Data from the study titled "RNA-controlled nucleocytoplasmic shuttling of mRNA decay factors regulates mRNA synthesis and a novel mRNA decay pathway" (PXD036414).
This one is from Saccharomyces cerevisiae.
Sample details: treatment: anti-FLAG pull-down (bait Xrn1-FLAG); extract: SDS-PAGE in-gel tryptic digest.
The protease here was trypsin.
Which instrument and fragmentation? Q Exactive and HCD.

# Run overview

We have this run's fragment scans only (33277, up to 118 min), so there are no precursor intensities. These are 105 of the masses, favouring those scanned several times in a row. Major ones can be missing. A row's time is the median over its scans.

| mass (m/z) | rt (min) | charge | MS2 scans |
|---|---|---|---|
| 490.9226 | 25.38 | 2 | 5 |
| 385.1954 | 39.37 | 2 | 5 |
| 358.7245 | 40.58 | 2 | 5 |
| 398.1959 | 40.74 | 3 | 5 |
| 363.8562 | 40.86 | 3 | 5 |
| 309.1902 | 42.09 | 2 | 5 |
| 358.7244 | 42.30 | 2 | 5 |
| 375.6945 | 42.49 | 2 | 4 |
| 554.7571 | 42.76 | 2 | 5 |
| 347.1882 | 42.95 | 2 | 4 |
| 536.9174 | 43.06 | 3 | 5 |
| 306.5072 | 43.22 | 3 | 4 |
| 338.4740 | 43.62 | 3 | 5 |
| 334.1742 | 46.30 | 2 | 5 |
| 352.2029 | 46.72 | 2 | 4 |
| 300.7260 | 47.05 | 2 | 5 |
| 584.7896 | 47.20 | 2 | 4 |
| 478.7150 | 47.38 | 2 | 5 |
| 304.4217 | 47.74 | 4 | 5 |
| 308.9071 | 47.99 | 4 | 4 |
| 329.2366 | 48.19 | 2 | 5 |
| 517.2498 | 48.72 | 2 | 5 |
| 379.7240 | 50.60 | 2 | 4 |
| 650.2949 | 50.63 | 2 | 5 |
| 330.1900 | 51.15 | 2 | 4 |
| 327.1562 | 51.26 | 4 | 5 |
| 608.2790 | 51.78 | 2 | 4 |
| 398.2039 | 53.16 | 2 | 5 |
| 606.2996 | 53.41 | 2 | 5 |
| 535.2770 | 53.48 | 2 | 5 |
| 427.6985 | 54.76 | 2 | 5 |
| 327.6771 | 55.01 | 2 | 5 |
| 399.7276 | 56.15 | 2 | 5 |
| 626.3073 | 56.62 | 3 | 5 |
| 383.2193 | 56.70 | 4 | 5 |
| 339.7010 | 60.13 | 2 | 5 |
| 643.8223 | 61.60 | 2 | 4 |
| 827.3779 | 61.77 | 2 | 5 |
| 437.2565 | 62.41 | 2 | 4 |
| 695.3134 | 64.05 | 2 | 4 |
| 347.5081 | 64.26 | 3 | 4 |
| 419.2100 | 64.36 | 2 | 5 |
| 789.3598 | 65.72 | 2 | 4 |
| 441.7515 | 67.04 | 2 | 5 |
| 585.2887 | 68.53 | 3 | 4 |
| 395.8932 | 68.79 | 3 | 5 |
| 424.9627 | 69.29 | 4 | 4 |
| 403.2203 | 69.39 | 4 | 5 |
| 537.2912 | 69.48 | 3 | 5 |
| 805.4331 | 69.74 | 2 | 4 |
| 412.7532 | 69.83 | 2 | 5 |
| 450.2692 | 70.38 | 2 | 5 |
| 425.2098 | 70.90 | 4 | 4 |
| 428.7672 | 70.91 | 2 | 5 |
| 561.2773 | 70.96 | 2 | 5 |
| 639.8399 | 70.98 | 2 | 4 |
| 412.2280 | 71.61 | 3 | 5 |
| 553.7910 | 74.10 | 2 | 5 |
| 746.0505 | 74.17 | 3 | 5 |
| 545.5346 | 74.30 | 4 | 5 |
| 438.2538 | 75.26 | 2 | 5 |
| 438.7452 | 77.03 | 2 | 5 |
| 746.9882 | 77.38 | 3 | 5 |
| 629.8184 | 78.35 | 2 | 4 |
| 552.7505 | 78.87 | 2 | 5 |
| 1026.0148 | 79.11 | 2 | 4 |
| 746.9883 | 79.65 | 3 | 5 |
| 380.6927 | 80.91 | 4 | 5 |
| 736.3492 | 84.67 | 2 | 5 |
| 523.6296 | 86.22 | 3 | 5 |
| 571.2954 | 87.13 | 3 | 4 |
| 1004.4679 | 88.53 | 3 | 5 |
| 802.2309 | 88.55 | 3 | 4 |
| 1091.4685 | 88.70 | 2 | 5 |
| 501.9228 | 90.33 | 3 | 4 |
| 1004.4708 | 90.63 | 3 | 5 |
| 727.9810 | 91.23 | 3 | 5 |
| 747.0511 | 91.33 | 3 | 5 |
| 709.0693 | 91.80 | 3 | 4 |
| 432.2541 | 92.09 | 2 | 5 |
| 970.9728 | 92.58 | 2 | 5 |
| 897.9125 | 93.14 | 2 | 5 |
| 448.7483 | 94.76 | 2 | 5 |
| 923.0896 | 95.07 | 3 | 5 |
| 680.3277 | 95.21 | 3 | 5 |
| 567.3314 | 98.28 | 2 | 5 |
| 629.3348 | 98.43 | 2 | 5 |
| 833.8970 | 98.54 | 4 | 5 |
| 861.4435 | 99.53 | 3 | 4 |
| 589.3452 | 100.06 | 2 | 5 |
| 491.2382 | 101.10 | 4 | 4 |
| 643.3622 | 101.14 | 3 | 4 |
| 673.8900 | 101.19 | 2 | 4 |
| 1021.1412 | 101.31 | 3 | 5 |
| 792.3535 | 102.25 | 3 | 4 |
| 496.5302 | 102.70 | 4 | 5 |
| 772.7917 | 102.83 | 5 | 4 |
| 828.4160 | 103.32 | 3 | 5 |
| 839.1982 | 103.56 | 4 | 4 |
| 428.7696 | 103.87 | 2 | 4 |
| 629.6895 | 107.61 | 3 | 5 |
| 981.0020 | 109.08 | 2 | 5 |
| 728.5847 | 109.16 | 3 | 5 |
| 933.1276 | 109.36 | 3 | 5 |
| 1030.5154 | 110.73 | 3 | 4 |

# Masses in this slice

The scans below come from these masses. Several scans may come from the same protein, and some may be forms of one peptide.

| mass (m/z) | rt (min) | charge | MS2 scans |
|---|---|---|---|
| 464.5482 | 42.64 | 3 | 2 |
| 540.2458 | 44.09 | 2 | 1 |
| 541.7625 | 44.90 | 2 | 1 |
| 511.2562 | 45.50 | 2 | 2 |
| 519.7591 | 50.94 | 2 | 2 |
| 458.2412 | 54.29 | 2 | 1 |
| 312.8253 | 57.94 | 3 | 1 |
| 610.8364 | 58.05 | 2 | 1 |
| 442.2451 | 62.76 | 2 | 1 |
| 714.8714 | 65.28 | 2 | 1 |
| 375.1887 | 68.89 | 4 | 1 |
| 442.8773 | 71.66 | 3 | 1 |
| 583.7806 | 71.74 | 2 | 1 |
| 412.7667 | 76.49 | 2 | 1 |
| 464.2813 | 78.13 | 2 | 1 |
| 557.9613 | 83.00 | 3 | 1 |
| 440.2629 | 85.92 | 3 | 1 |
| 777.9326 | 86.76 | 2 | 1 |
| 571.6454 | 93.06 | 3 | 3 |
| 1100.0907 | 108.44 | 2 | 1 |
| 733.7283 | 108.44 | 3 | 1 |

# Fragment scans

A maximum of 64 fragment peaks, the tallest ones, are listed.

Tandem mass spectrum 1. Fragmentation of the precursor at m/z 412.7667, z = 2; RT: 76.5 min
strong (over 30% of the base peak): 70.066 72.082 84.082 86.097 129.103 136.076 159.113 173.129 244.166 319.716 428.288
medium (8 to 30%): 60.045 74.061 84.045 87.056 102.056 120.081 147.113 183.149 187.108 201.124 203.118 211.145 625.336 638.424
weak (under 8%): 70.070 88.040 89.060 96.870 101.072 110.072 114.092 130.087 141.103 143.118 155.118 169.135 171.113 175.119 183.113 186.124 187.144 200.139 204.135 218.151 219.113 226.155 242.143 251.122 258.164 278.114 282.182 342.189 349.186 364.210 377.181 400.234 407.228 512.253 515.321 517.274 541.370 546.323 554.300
Peptide matches:
  SVPLPLAK (near certain, 98%)
Protein: Ubiquitin carboxyl-terminal hydrolase 10 (UBP10, P53874)
Fragment matches: y1 (147.113), y2 (218.151), y4 (428.288), y5 (541.370), y6 (638.424), y6(2+) (319.716), b2 (187.108), y1-H2O (129.103), y1-NH3 (130.087), y2-H2O (200.139), y2-NH3 (201.124), a1 (60.045), a2 (159.113), int PL-CO (183.149), int PL (211.145), int PLA (282.182), imm. P (70.066), imm. V (72.082), imm. K-NH3 (84.082), imm. L/I (86.097)

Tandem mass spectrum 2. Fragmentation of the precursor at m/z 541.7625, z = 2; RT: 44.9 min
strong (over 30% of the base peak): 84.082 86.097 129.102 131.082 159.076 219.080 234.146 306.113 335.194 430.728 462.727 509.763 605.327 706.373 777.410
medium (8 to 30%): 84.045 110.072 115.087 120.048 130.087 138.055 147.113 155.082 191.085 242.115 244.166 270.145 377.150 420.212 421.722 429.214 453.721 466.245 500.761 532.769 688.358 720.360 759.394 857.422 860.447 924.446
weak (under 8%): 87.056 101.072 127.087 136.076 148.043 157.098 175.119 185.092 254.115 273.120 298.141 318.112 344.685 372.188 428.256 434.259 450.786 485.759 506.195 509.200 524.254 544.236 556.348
Peptide matches:
  SAM(ox)ATGNVTSK (near certain, 99%)
Protein: Ubiquitin carboxyl-terminal hydrolase 10 (UBP10, P53874)
Fragment matches: y1 (147.113), y2 (234.146), y3 (335.194), y4 (434.259), y6 (605.327), y7 (706.373), y8 (777.410), y9 (924.446), y9(2+) (462.727), b2 (159.076), b3 (306.113), b4 (377.150), y1-H2O (129.102), y1-NH3 (130.087), y7-H2O (688.358), y7-H2O(2+) (344.685), y8-H2O (759.394), y9-CH4SO (860.447), y9-CH4SO(2+) (430.728), y9-H2O(2+) (453.721), b3-CH4SO (242.115), a2 (131.082), precursor-CH4SO(2+) (509.763), int AM(ox)-CO (191.085), int AM(ox) (219.080), int TGN (273.120), int TGNV (372.188), imm. K-NH3 (84.082), imm. N (87.056)

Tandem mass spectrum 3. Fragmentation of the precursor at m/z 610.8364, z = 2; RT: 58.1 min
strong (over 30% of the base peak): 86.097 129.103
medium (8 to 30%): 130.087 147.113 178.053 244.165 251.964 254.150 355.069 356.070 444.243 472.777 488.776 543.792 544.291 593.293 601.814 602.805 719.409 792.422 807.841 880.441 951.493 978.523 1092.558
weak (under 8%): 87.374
Peptide matches:
  KNVSASYINPK (near certain, 99%)
Protein: Ubiquitin carboxyl-terminal hydrolase 10 (UBP10, P53874)
Fragment matches: y1 (147.113), y2 (244.165), y7 (792.422), y9 (978.523), y10 (1092.558), y1-H2O (129.103), y1-NH3 (130.087), imm. L/I (86.097)

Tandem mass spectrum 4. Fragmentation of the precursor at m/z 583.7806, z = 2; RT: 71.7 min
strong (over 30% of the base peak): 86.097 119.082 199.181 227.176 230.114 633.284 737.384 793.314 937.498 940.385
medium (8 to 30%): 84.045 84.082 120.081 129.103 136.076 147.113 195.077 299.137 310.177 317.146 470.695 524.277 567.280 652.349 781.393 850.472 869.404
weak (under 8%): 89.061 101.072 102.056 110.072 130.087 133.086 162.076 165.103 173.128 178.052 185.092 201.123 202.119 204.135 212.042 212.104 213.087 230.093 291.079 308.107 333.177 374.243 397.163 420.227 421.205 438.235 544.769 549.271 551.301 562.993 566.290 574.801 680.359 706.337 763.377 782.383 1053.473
Peptide matches:
  LIFC(cam)GNEEGK (near certain, 99%)
Protein: ATP-dependent RNA helicase ROK1 (ROK1, P45818)
Fragment matches: y1 (147.113), y2 (204.135), y3 (333.177), y6 (633.284), y6(2+) (317.146), y7 (793.314), y7(2+) (397.163), y8 (940.385), y8(2+) (470.695), y9 (1053.473), b2 (227.176), b3 (374.243), y1-H2O (129.103), y1-NH3 (130.087), a2 (199.181), int FC(cam) (308.107), imm. E-H2O (84.045), imm. K-NH3 (84.082), imm. L/I (86.097), imm. E (102.056), imm. F (120.081)

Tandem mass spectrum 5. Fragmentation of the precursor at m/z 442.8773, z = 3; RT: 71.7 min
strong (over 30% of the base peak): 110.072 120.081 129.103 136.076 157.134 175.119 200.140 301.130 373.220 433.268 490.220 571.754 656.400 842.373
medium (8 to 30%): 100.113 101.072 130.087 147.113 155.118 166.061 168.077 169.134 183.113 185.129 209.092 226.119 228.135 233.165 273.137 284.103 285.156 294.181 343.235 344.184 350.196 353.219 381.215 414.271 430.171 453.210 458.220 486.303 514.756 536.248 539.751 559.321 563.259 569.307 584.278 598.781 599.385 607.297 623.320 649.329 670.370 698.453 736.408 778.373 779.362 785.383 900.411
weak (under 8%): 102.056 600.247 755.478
Peptide matches:
  ALYHELM(ox)YDR (near certain, 99%)
Protein: ATP-dependent RNA helicase ROK1 (ROK1, P45818)
Fragment matches: y1 (175.119), y3 (453.210), y4 (600.247), y6 (842.373), y7(2+) (490.220), y8(2+) (571.754), b2 (185.129), y4-CH4SO (536.248), y5-CH4SO (649.329), y6-CH4SO (778.373), y7-CH4SO(2+) (458.220), y8-CH4SO(2+) (539.751), a2 (157.134), int YHE (430.171), imm. E (102.056), imm. H (110.072), imm. Y (136.076)

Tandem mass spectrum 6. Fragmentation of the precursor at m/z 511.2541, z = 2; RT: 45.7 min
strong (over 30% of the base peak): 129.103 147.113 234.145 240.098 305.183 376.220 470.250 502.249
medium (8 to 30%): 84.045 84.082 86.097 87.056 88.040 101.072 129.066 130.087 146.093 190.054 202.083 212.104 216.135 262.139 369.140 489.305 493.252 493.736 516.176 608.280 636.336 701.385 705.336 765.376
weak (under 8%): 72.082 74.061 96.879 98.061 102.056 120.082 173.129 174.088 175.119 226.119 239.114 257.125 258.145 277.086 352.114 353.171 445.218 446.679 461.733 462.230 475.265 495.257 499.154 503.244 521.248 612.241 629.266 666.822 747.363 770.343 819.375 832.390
Peptide matches:
  QQEM(ox)IAASK (near certain, 99%)
Protein: ATP-dependent RNA helicase ROK1 (ROK1, P45818)
Fragment matches: y1 (147.113), y2 (234.145), y3 (305.183), y4 (376.220), y5 (489.305), y6 (636.336), y7 (765.376), b2 (257.125), y1-H2O (129.103), y1-NH3 (130.087), y2-H2O (216.135), y7-CH4SO (701.385), b2-H2O (239.114), b2-NH3 (240.098), b3-NH3 (369.140), b4-NH3 (516.176), b5-NH3 (629.266), a1 (101.072), precursor-H2O(2+) (502.249), int EM(ox) (277.086), imm. E-H2O (84.045), imm. K-NH3 (84.082), imm. L/I (86.097), imm. E (102.056)

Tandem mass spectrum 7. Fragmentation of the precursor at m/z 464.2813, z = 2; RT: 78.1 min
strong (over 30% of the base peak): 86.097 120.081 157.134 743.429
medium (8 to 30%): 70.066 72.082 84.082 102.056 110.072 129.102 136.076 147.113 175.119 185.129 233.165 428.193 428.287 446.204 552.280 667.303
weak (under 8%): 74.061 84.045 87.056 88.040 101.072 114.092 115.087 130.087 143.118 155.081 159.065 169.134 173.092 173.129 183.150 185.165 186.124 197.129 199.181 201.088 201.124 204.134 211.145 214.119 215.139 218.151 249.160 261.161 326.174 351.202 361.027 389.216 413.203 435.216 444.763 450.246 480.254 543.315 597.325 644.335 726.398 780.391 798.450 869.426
Peptide matches:
  AISIDPIAK (near certain, 99%)
Protein: Transcription initiation factor TFIID subunit 1 (TAF1, P46677)
Fragment matches: y1 (147.113), y2 (218.151), y4 (428.287), y5 (543.315), y7 (743.429), b2 (185.129), b6 (597.325), y1-H2O (129.102), y1-NH3 (130.087), y2-NH3 (201.124), y7-NH3 (726.398), a2 (157.134), int PI-CO (183.150), int PI (211.145), int IDP (326.174), int SIDP (413.203), imm. P (70.066), imm. K-NH3 (84.082), imm. L/I (86.097), imm. D (88.040)

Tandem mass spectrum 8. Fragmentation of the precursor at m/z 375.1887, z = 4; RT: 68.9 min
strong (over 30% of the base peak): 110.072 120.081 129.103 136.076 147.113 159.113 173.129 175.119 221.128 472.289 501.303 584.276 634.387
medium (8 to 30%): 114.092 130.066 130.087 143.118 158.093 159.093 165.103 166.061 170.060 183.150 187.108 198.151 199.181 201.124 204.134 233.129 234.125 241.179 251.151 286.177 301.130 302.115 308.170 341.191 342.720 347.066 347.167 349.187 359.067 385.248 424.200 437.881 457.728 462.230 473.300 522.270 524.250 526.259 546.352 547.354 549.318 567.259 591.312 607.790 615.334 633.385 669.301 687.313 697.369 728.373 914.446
Peptide matches:
  SVPYHWHSEISR (near certain, 99%)
Protein: Transcription initiation factor TFIID subunit 1 (TAF1, P46677)
Fragment matches: y1 (175.119), y5 (591.312), y6 (728.373), y7 (914.446), y7(2+) (457.728), y8(2+) (526.259), y9(2+) (607.790), y10(3+) (437.881), b2 (187.108), y1-NH3 (158.093), a2 (159.113), imm. H (110.072), imm. Y (136.076), imm. W (159.093)

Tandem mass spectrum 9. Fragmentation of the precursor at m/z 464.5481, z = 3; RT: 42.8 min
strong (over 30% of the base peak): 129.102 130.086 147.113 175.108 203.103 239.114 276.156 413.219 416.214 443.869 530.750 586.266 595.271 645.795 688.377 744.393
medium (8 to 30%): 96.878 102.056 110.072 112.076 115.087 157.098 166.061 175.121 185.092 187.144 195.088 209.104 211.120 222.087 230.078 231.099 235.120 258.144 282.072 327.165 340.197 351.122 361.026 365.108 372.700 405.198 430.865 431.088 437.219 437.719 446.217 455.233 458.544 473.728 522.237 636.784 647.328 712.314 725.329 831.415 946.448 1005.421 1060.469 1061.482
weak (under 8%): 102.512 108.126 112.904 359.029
Peptide matches:
  TTENDSPNKEEK (near certain, 99%)
Protein: ATP-dependent RNA helicase ROK1 (ROK1, P45818)
Fragment matches: y1 (147.113), y2 (276.156), y3 (405.198), y6 (744.393), y6(2+) (372.700), y7 (831.415), y7(2+) (416.214), y8 (946.448), y8(2+) (473.728), y9(2+) (530.750), y10(2+) (595.271), y11(2+) (645.795), y11(3+) (430.865), b2 (203.103), y1-H2O (129.102), y1-NH3 (130.086), y2-H2O (258.144), y9-NH3(2+) (522.237), y10-H2O(2+) (586.266), y11-H2O(2+) (636.784), b2-H2O (185.092), a2 (175.108), precursor-H2O(3+) (458.544), int ND (230.078), int TE (231.099), int PNK (340.197), imm. E (102.056)

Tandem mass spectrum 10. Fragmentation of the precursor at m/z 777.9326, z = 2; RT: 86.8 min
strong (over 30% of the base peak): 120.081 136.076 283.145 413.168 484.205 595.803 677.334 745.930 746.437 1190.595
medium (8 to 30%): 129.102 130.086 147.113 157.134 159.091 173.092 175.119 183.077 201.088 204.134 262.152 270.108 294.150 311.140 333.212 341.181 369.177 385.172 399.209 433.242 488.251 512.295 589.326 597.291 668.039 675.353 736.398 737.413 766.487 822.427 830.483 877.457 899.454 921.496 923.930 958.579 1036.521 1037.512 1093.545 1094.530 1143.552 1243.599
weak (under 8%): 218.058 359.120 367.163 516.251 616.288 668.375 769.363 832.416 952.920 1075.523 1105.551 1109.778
Peptide matches:
  (pyro)-QDSVAIKPIINVM(ox)K (near certain, 99%)
Protein: ATP-dependent RNA helicase ROK1 (ROK1, P45818)
Fragment matches: y1 (147.113), y2 (294.150), y7 (830.483), y8 (958.579), b4 (413.168), b5 (484.205), b6 (597.291), y1-H2O (129.102), y1-NH3 (130.086), y7-CH4SO (766.487), a4 (385.172), precursor-CH4SO(2+) (745.930), precursor-CH4SO(2+) 13C (746.437)

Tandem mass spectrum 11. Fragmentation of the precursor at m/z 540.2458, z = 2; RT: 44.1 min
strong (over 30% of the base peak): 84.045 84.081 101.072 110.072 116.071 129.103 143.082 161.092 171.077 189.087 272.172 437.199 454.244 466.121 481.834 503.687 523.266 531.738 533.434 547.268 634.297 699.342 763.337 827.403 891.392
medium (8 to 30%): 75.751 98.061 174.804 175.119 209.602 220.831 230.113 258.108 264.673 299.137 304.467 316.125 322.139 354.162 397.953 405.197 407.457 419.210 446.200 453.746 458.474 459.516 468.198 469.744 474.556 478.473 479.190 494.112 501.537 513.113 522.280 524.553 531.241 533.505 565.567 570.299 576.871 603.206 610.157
Peptide matches:
  STQESQM(ox)PR (near certain, 99%)
Protein: Protein SOF1 (SOF1, P33750)
Fragment matches: y1 (175.119), y2 (272.172), y3 (419.210), y4 (547.268), y5 (634.297), y6 (763.337), y7 (891.392), y7(2+) (446.200), b2 (189.087), y5-CH4SO (570.299), y6-CH4SO (699.342), y7-CH4SO (827.403), y7-H2O(2+) (437.199), b2-H2O (171.077), b3-H2O (299.137), a2 (161.092), precursor-H2O(2+) (531.241), precursor-NH3(2+) (531.738), imm. E-H2O (84.045), imm. Q (101.072)

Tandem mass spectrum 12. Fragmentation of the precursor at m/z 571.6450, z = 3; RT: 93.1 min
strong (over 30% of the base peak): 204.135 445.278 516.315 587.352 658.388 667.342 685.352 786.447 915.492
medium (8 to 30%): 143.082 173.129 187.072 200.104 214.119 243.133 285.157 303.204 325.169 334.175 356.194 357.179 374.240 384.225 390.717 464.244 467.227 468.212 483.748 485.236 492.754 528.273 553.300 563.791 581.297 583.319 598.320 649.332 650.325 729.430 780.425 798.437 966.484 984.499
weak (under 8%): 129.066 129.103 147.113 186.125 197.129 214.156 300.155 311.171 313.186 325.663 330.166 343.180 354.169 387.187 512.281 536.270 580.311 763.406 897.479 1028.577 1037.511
Peptide matches:
  (cam)-QVALSEIESLDPGAVK (toss-up, 40%)
Protein: Large ribosomal subunit protein bL19m (IMG1, P25626), if the peptide is right
Fragment matches: y1 (147.113), y4 (374.240), y8 (786.447), y9 (915.492), y10 (1028.577), b2 (285.157), b3 (356.194), b6 (685.352), b7 (798.437), y1-H2O (129.103), y9-H2O (897.479), b6-H2O (667.342), b7-H2O (780.425), int LSE (330.166)

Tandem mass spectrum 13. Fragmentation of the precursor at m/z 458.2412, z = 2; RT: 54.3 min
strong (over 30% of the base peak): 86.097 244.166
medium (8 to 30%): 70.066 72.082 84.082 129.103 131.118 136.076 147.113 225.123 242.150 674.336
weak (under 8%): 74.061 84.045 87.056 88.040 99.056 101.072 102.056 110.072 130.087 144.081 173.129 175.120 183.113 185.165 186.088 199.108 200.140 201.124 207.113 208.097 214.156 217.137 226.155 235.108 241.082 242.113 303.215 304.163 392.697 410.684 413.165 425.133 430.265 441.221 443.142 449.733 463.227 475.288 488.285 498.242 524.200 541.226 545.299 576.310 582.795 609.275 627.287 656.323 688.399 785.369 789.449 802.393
Peptide matches:
  LQEDSVPK (very likely, 90%)
Protein: Ubiquitin carboxyl-terminal hydrolase 10 (UBP10, P53874)
Fragment matches: y1 (147.113), y2 (244.166), y4 (430.265), y5 (545.299), y6 (674.336), y7 (802.393), b2 (242.150), y1-H2O (129.103), y1-NH3 (130.087), y2-H2O (226.155), y6-H2O (656.323), y7-NH3 (785.369), y7-H2O(2+) (392.697), b2-NH3 (225.123), a2 (214.156), precursor-NH3(2+) (449.733), imm. P (70.066), imm. V (72.082), imm. E-H2O (84.045), imm. K-NH3 (84.082), imm. L/I (86.097), imm. D (88.040), imm. Q (101.072), imm. E (102.056)

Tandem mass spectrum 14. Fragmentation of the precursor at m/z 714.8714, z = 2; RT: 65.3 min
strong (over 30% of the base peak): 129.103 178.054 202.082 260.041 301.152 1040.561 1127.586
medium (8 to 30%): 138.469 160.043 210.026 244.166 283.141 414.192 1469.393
Peptide matches:
  NSVSYTLAETSKK as its M+1 isotope (very likely, 90%)
Protein: Ubiquitin carboxyl-terminal hydrolase 10 (UBP10, P53874)
Fragment matches: y9 (1040.561), y10 (1127.586), b2 (202.082), b3 (301.152), y1-H2O (129.103), b3-H2O (283.141)

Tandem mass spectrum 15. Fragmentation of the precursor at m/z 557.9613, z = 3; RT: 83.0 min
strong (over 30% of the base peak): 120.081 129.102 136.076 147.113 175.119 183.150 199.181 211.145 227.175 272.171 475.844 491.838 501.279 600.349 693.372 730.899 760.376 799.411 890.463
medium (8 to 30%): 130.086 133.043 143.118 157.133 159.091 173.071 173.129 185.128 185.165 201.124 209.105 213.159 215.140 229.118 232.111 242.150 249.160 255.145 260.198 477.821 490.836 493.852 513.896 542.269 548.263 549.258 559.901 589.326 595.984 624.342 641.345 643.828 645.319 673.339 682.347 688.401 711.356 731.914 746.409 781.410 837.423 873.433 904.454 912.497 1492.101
Peptide matches:
  AHYGLVTGLC(cam)VTQPR (near certain, 99%)
Protein: Protein SOF1 (SOF1, P33750)
Fragment matches: y1 (175.119), y2 (272.171), y4 (501.279), y5 (600.349), y6 (760.376), b2 (209.105), b5 (542.269), b6 (641.345), b8 (799.411), b9 (912.497), y2-NH3 (255.145), b8-H2O (781.410), imm. C(cam) (133.043), imm. Y (136.076)

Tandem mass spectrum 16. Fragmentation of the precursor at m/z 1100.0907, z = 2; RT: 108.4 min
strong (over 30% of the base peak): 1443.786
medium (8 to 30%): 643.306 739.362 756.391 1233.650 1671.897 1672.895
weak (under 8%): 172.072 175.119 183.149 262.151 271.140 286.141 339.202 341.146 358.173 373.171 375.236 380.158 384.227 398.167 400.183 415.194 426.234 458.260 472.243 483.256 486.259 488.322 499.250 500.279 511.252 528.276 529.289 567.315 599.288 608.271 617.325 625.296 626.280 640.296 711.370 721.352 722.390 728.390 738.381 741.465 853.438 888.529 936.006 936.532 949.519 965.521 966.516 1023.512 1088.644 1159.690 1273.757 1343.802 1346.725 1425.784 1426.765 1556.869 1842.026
Peptide matches:
  GNVSGIDIPLPIGSFEDLISR (near certain, 99%)
Protein: ATP-dependent RNA helicase ROK1 (ROK1, P45818)
Fragment matches: y1 (175.119), y2 (262.151), y3 (375.236), y4 (488.322), y9 (1023.512), y11 (1233.650), y11(2+) (617.325), y12 (1346.725), y13 (1443.786), y13(2+) (722.390), y14 (1556.869), y15 (1671.897), b2 (172.072), b3 (271.140), b4 (358.173), b5 (415.194), b6 (528.276), b7 (643.306), b8 (756.391), b9 (853.438), b10 (966.516), y13-H2O (1425.784), y13-NH3 (1426.765), b4-NH3 (341.146), b5-NH3 (398.167), b6-NH3 (511.252), b7-H2O (625.296), b7-NH3 (626.280), b8-H2O (738.381), b8-NH3 (739.362), a8 (728.390), int GID (286.141), int SGID (373.171), y15 13C (1672.895)

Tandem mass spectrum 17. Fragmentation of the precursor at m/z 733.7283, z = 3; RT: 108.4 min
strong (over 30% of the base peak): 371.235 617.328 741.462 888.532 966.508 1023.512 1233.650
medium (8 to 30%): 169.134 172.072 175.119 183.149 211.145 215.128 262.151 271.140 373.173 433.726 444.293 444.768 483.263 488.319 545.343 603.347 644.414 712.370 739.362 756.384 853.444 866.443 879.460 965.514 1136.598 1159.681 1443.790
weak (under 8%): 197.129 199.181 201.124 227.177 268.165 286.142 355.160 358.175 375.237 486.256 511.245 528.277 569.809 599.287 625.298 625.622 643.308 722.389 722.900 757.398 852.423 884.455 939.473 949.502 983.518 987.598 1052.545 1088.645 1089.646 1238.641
Same neutral mass as scan 16, at another charge and at about the same time. The peaks in common include scan 16's y2, y3, y4, y9, y11, y11(2+), y13 and y13(2+).
Peptide matches:
  GNVSGIDIPLPIGSFEDLISR (near certain, 99%)
Protein: ATP-dependent RNA helicase ROK1 (ROK1, P45818)
Fragment matches: y1 (175.119), y2 (262.151), y3 (375.237), y4 (488.319), y5 (603.347), y7 (879.460), y9 (1023.512), y10 (1136.598), y11 (1233.650), y11(2+) (617.328), y13 (1443.790), y13(2+) (722.389), b2 (172.072), b3 (271.140), b4 (358.175), b6 (528.277), b7 (643.308), b8 (756.384), b9 (853.444), b6-NH3 (511.245), b7-H2O (625.298), b8-NH3 (739.362), b10-NH3 (949.502), int IP-CO (183.149), int LI-CO (199.181), int IS (201.124), int IP (211.145), int LI (227.177), int PIG (268.165), int GID (286.142), int SGID (373.173)

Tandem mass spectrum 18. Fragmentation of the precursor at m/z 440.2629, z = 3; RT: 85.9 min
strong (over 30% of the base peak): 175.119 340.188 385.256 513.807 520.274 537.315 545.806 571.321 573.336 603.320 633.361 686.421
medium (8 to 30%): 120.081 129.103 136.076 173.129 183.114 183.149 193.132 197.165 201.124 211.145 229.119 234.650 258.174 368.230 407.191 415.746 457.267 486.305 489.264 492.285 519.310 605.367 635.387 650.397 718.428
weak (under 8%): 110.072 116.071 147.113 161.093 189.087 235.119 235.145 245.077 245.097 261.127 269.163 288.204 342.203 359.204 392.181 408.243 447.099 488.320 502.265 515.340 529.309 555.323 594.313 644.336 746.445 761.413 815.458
Peptide matches:
  KYDIIISTPLR (near certain, 99%)
Protein: ATP-dependent RNA helicase ROK1 (ROK1, P45818)
Fragment matches: y1 (175.119), y2 (288.204), y3 (385.256), y3(2+) (193.132), y4 (486.305), y5 (573.336), y6 (686.421), b3 (407.191), b4 (520.274), b5 (633.361), b6 (746.445), y3-NH3 (368.230), y4-H2O(2+) (234.650), y4-NH3(2+) (235.145), y5-H2O (555.323), b4-H2O (502.265), a4 (492.285), a5 (605.367), int DII (342.203), int YDI (392.181), imm. Y (136.076)

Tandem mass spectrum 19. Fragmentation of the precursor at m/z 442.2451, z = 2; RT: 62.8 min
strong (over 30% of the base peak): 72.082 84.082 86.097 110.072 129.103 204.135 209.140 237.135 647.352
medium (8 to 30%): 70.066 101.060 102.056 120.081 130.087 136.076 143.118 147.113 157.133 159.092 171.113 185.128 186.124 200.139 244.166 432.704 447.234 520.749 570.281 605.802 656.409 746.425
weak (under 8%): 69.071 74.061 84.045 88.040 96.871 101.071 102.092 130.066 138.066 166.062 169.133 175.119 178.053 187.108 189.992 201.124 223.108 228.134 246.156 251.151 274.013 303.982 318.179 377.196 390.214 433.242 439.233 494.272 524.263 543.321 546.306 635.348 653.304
Peptide matches:
  HVTVGWGK (near certain, 99%)
Protein: Elongator complex protein 1 (IKI3, Q06706)
Fragment matches: y1 (147.113), y2 (204.135), y3 (390.214), y4 (447.234), y5 (546.306), y6 (647.352), y7 (746.425), b2 (237.135), b5 (494.272), y1-H2O (129.103), y1-NH3 (130.087), y2-H2O (186.124), y2-NH3 (187.108), a2 (209.140), precursor-H2O(2+) (433.242), int VT (201.124), imm. V (72.082), imm. T (74.061), imm. K-NH3 (84.082), imm. H (110.072), imm. W (159.092)

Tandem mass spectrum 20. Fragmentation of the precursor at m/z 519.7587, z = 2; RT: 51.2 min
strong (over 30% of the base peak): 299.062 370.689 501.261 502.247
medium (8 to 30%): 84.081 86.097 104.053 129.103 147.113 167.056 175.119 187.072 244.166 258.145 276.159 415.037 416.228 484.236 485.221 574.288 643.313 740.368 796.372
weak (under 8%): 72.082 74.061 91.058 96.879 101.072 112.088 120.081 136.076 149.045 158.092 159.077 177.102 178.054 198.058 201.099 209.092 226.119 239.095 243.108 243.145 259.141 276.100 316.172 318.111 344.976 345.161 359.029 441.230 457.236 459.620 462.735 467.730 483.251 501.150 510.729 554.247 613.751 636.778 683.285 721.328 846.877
Peptide matches:
  NKLEYDEK (very likely, 90%)
Protein: Protein SOF1 (SOF1, P33750)
Fragment matches: y1 (147.113), y2 (276.159), y4 (554.247), y5 (683.285), y6 (796.372), y7(2+) (462.735), b2 (243.145), y1-H2O (129.103), y2-H2O (258.145), b2-NH3 (226.119), imm. K-NH3 (84.081), imm. L/I (86.097), imm. Y (136.076)

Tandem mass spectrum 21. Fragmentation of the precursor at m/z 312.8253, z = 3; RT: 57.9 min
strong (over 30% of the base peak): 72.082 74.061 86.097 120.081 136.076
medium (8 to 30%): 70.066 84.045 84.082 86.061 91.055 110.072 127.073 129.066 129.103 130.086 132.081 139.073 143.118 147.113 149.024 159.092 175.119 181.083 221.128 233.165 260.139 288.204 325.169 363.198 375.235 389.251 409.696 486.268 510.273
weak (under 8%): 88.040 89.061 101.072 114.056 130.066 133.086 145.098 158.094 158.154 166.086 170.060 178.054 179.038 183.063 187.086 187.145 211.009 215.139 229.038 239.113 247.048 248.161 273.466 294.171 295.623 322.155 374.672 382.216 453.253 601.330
Peptide matches:
  TWYTHTK (very likely, 95%)
Protein: Transcription initiation factor TFIID subunit 1 (TAF1, P46677)
Fragment matches: y1 (147.113), y1(2+) (74.061), y2 (248.161), y4 (486.268), y5(2+) (325.169), y1-H2O (129.103), y1-NH3 (130.086), y6-NH3(2+) (409.696), a2 (260.139), imm. K-NH3 (84.082), imm. H (110.072), imm. Y (136.076), imm. W (159.092)

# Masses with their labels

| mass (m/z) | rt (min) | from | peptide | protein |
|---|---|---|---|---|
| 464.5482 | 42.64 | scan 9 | TTENDSPNKEEK | ROK1 |
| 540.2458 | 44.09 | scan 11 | STQESQM(ox)PR | SOF1 |
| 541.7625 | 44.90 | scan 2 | SAM(ox)ATGNVTSK | UBP10 |
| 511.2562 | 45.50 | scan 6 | QQEM(ox)IAASK | ROK1 |
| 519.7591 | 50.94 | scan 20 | NKLEYDEK | SOF1 |
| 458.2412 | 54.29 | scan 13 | LQEDSVPK | UBP10 |
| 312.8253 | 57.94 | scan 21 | TWYTHTK | TAF1 |
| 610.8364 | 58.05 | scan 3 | KNVSASYINPK | UBP10 |
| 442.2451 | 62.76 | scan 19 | HVTVGWGK | IKI3 |
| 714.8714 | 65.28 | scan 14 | NSVSYTLAETSKK as its M+1 isotope | UBP10 |
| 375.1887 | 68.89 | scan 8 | SVPYHWHSEISR | TAF1 |
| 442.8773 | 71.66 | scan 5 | ALYHELM(ox)YDR | ROK1 |
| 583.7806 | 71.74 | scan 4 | LIFC(cam)GNEEGK | ROK1 |
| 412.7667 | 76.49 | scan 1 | SVPLPLAK | UBP10 |
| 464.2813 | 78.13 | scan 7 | AISIDPIAK | TAF1 |
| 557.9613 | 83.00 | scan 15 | AHYGLVTGLC(cam)VTQPR | SOF1 |
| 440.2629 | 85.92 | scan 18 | KYDIIISTPLR | ROK1 |
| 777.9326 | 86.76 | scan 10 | (pyro)-QDSVAIKPIINVM(ox)K | ROK1 |
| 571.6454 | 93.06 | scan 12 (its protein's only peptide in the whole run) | (cam)-QVALSEIESLDPGAVK (only a guess) | IMG1, if the peptide is right (rests on one peptide) |
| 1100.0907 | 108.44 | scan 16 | GNVSGIDIPLPIGSFEDLISR | ROK1 |
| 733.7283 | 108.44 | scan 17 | GNVSGIDIPLPIGSFEDLISR | ROK1 |

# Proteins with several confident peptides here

- Scans 1, 2, 3, 13 and 14: 5 peptides of Ubiquitin carboxyl-terminal hydrolase 10 (UBP10, P53874). These scans cover residues 405-417, 428-438, 470-477 and 737-755 of its 792 residues.
- Scans 4, 5, 6, 9, 10, 16, 17 and 18: 7 peptides of ATP-dependent RNA helicase ROK1 (ROK1, P45818). These scans cover residues 68-79, 106-126, 249-259, 349-358, 387-396, 479-492 and 542-550 of its 564 residues.
- Scans 7, 8 and 21: 3 peptides of Transcription initiation factor TFIID subunit 1 (TAF1, P46677). These scans cover residues 232-243, 698-706 and 875-881 of its 1066 residues.
- Scans 11, 15 and 20: 3 peptides of Protein SOF1 (SOF1, P33750). These scans cover residues 18-26, 108-122 and 392-399 of its 489 residues.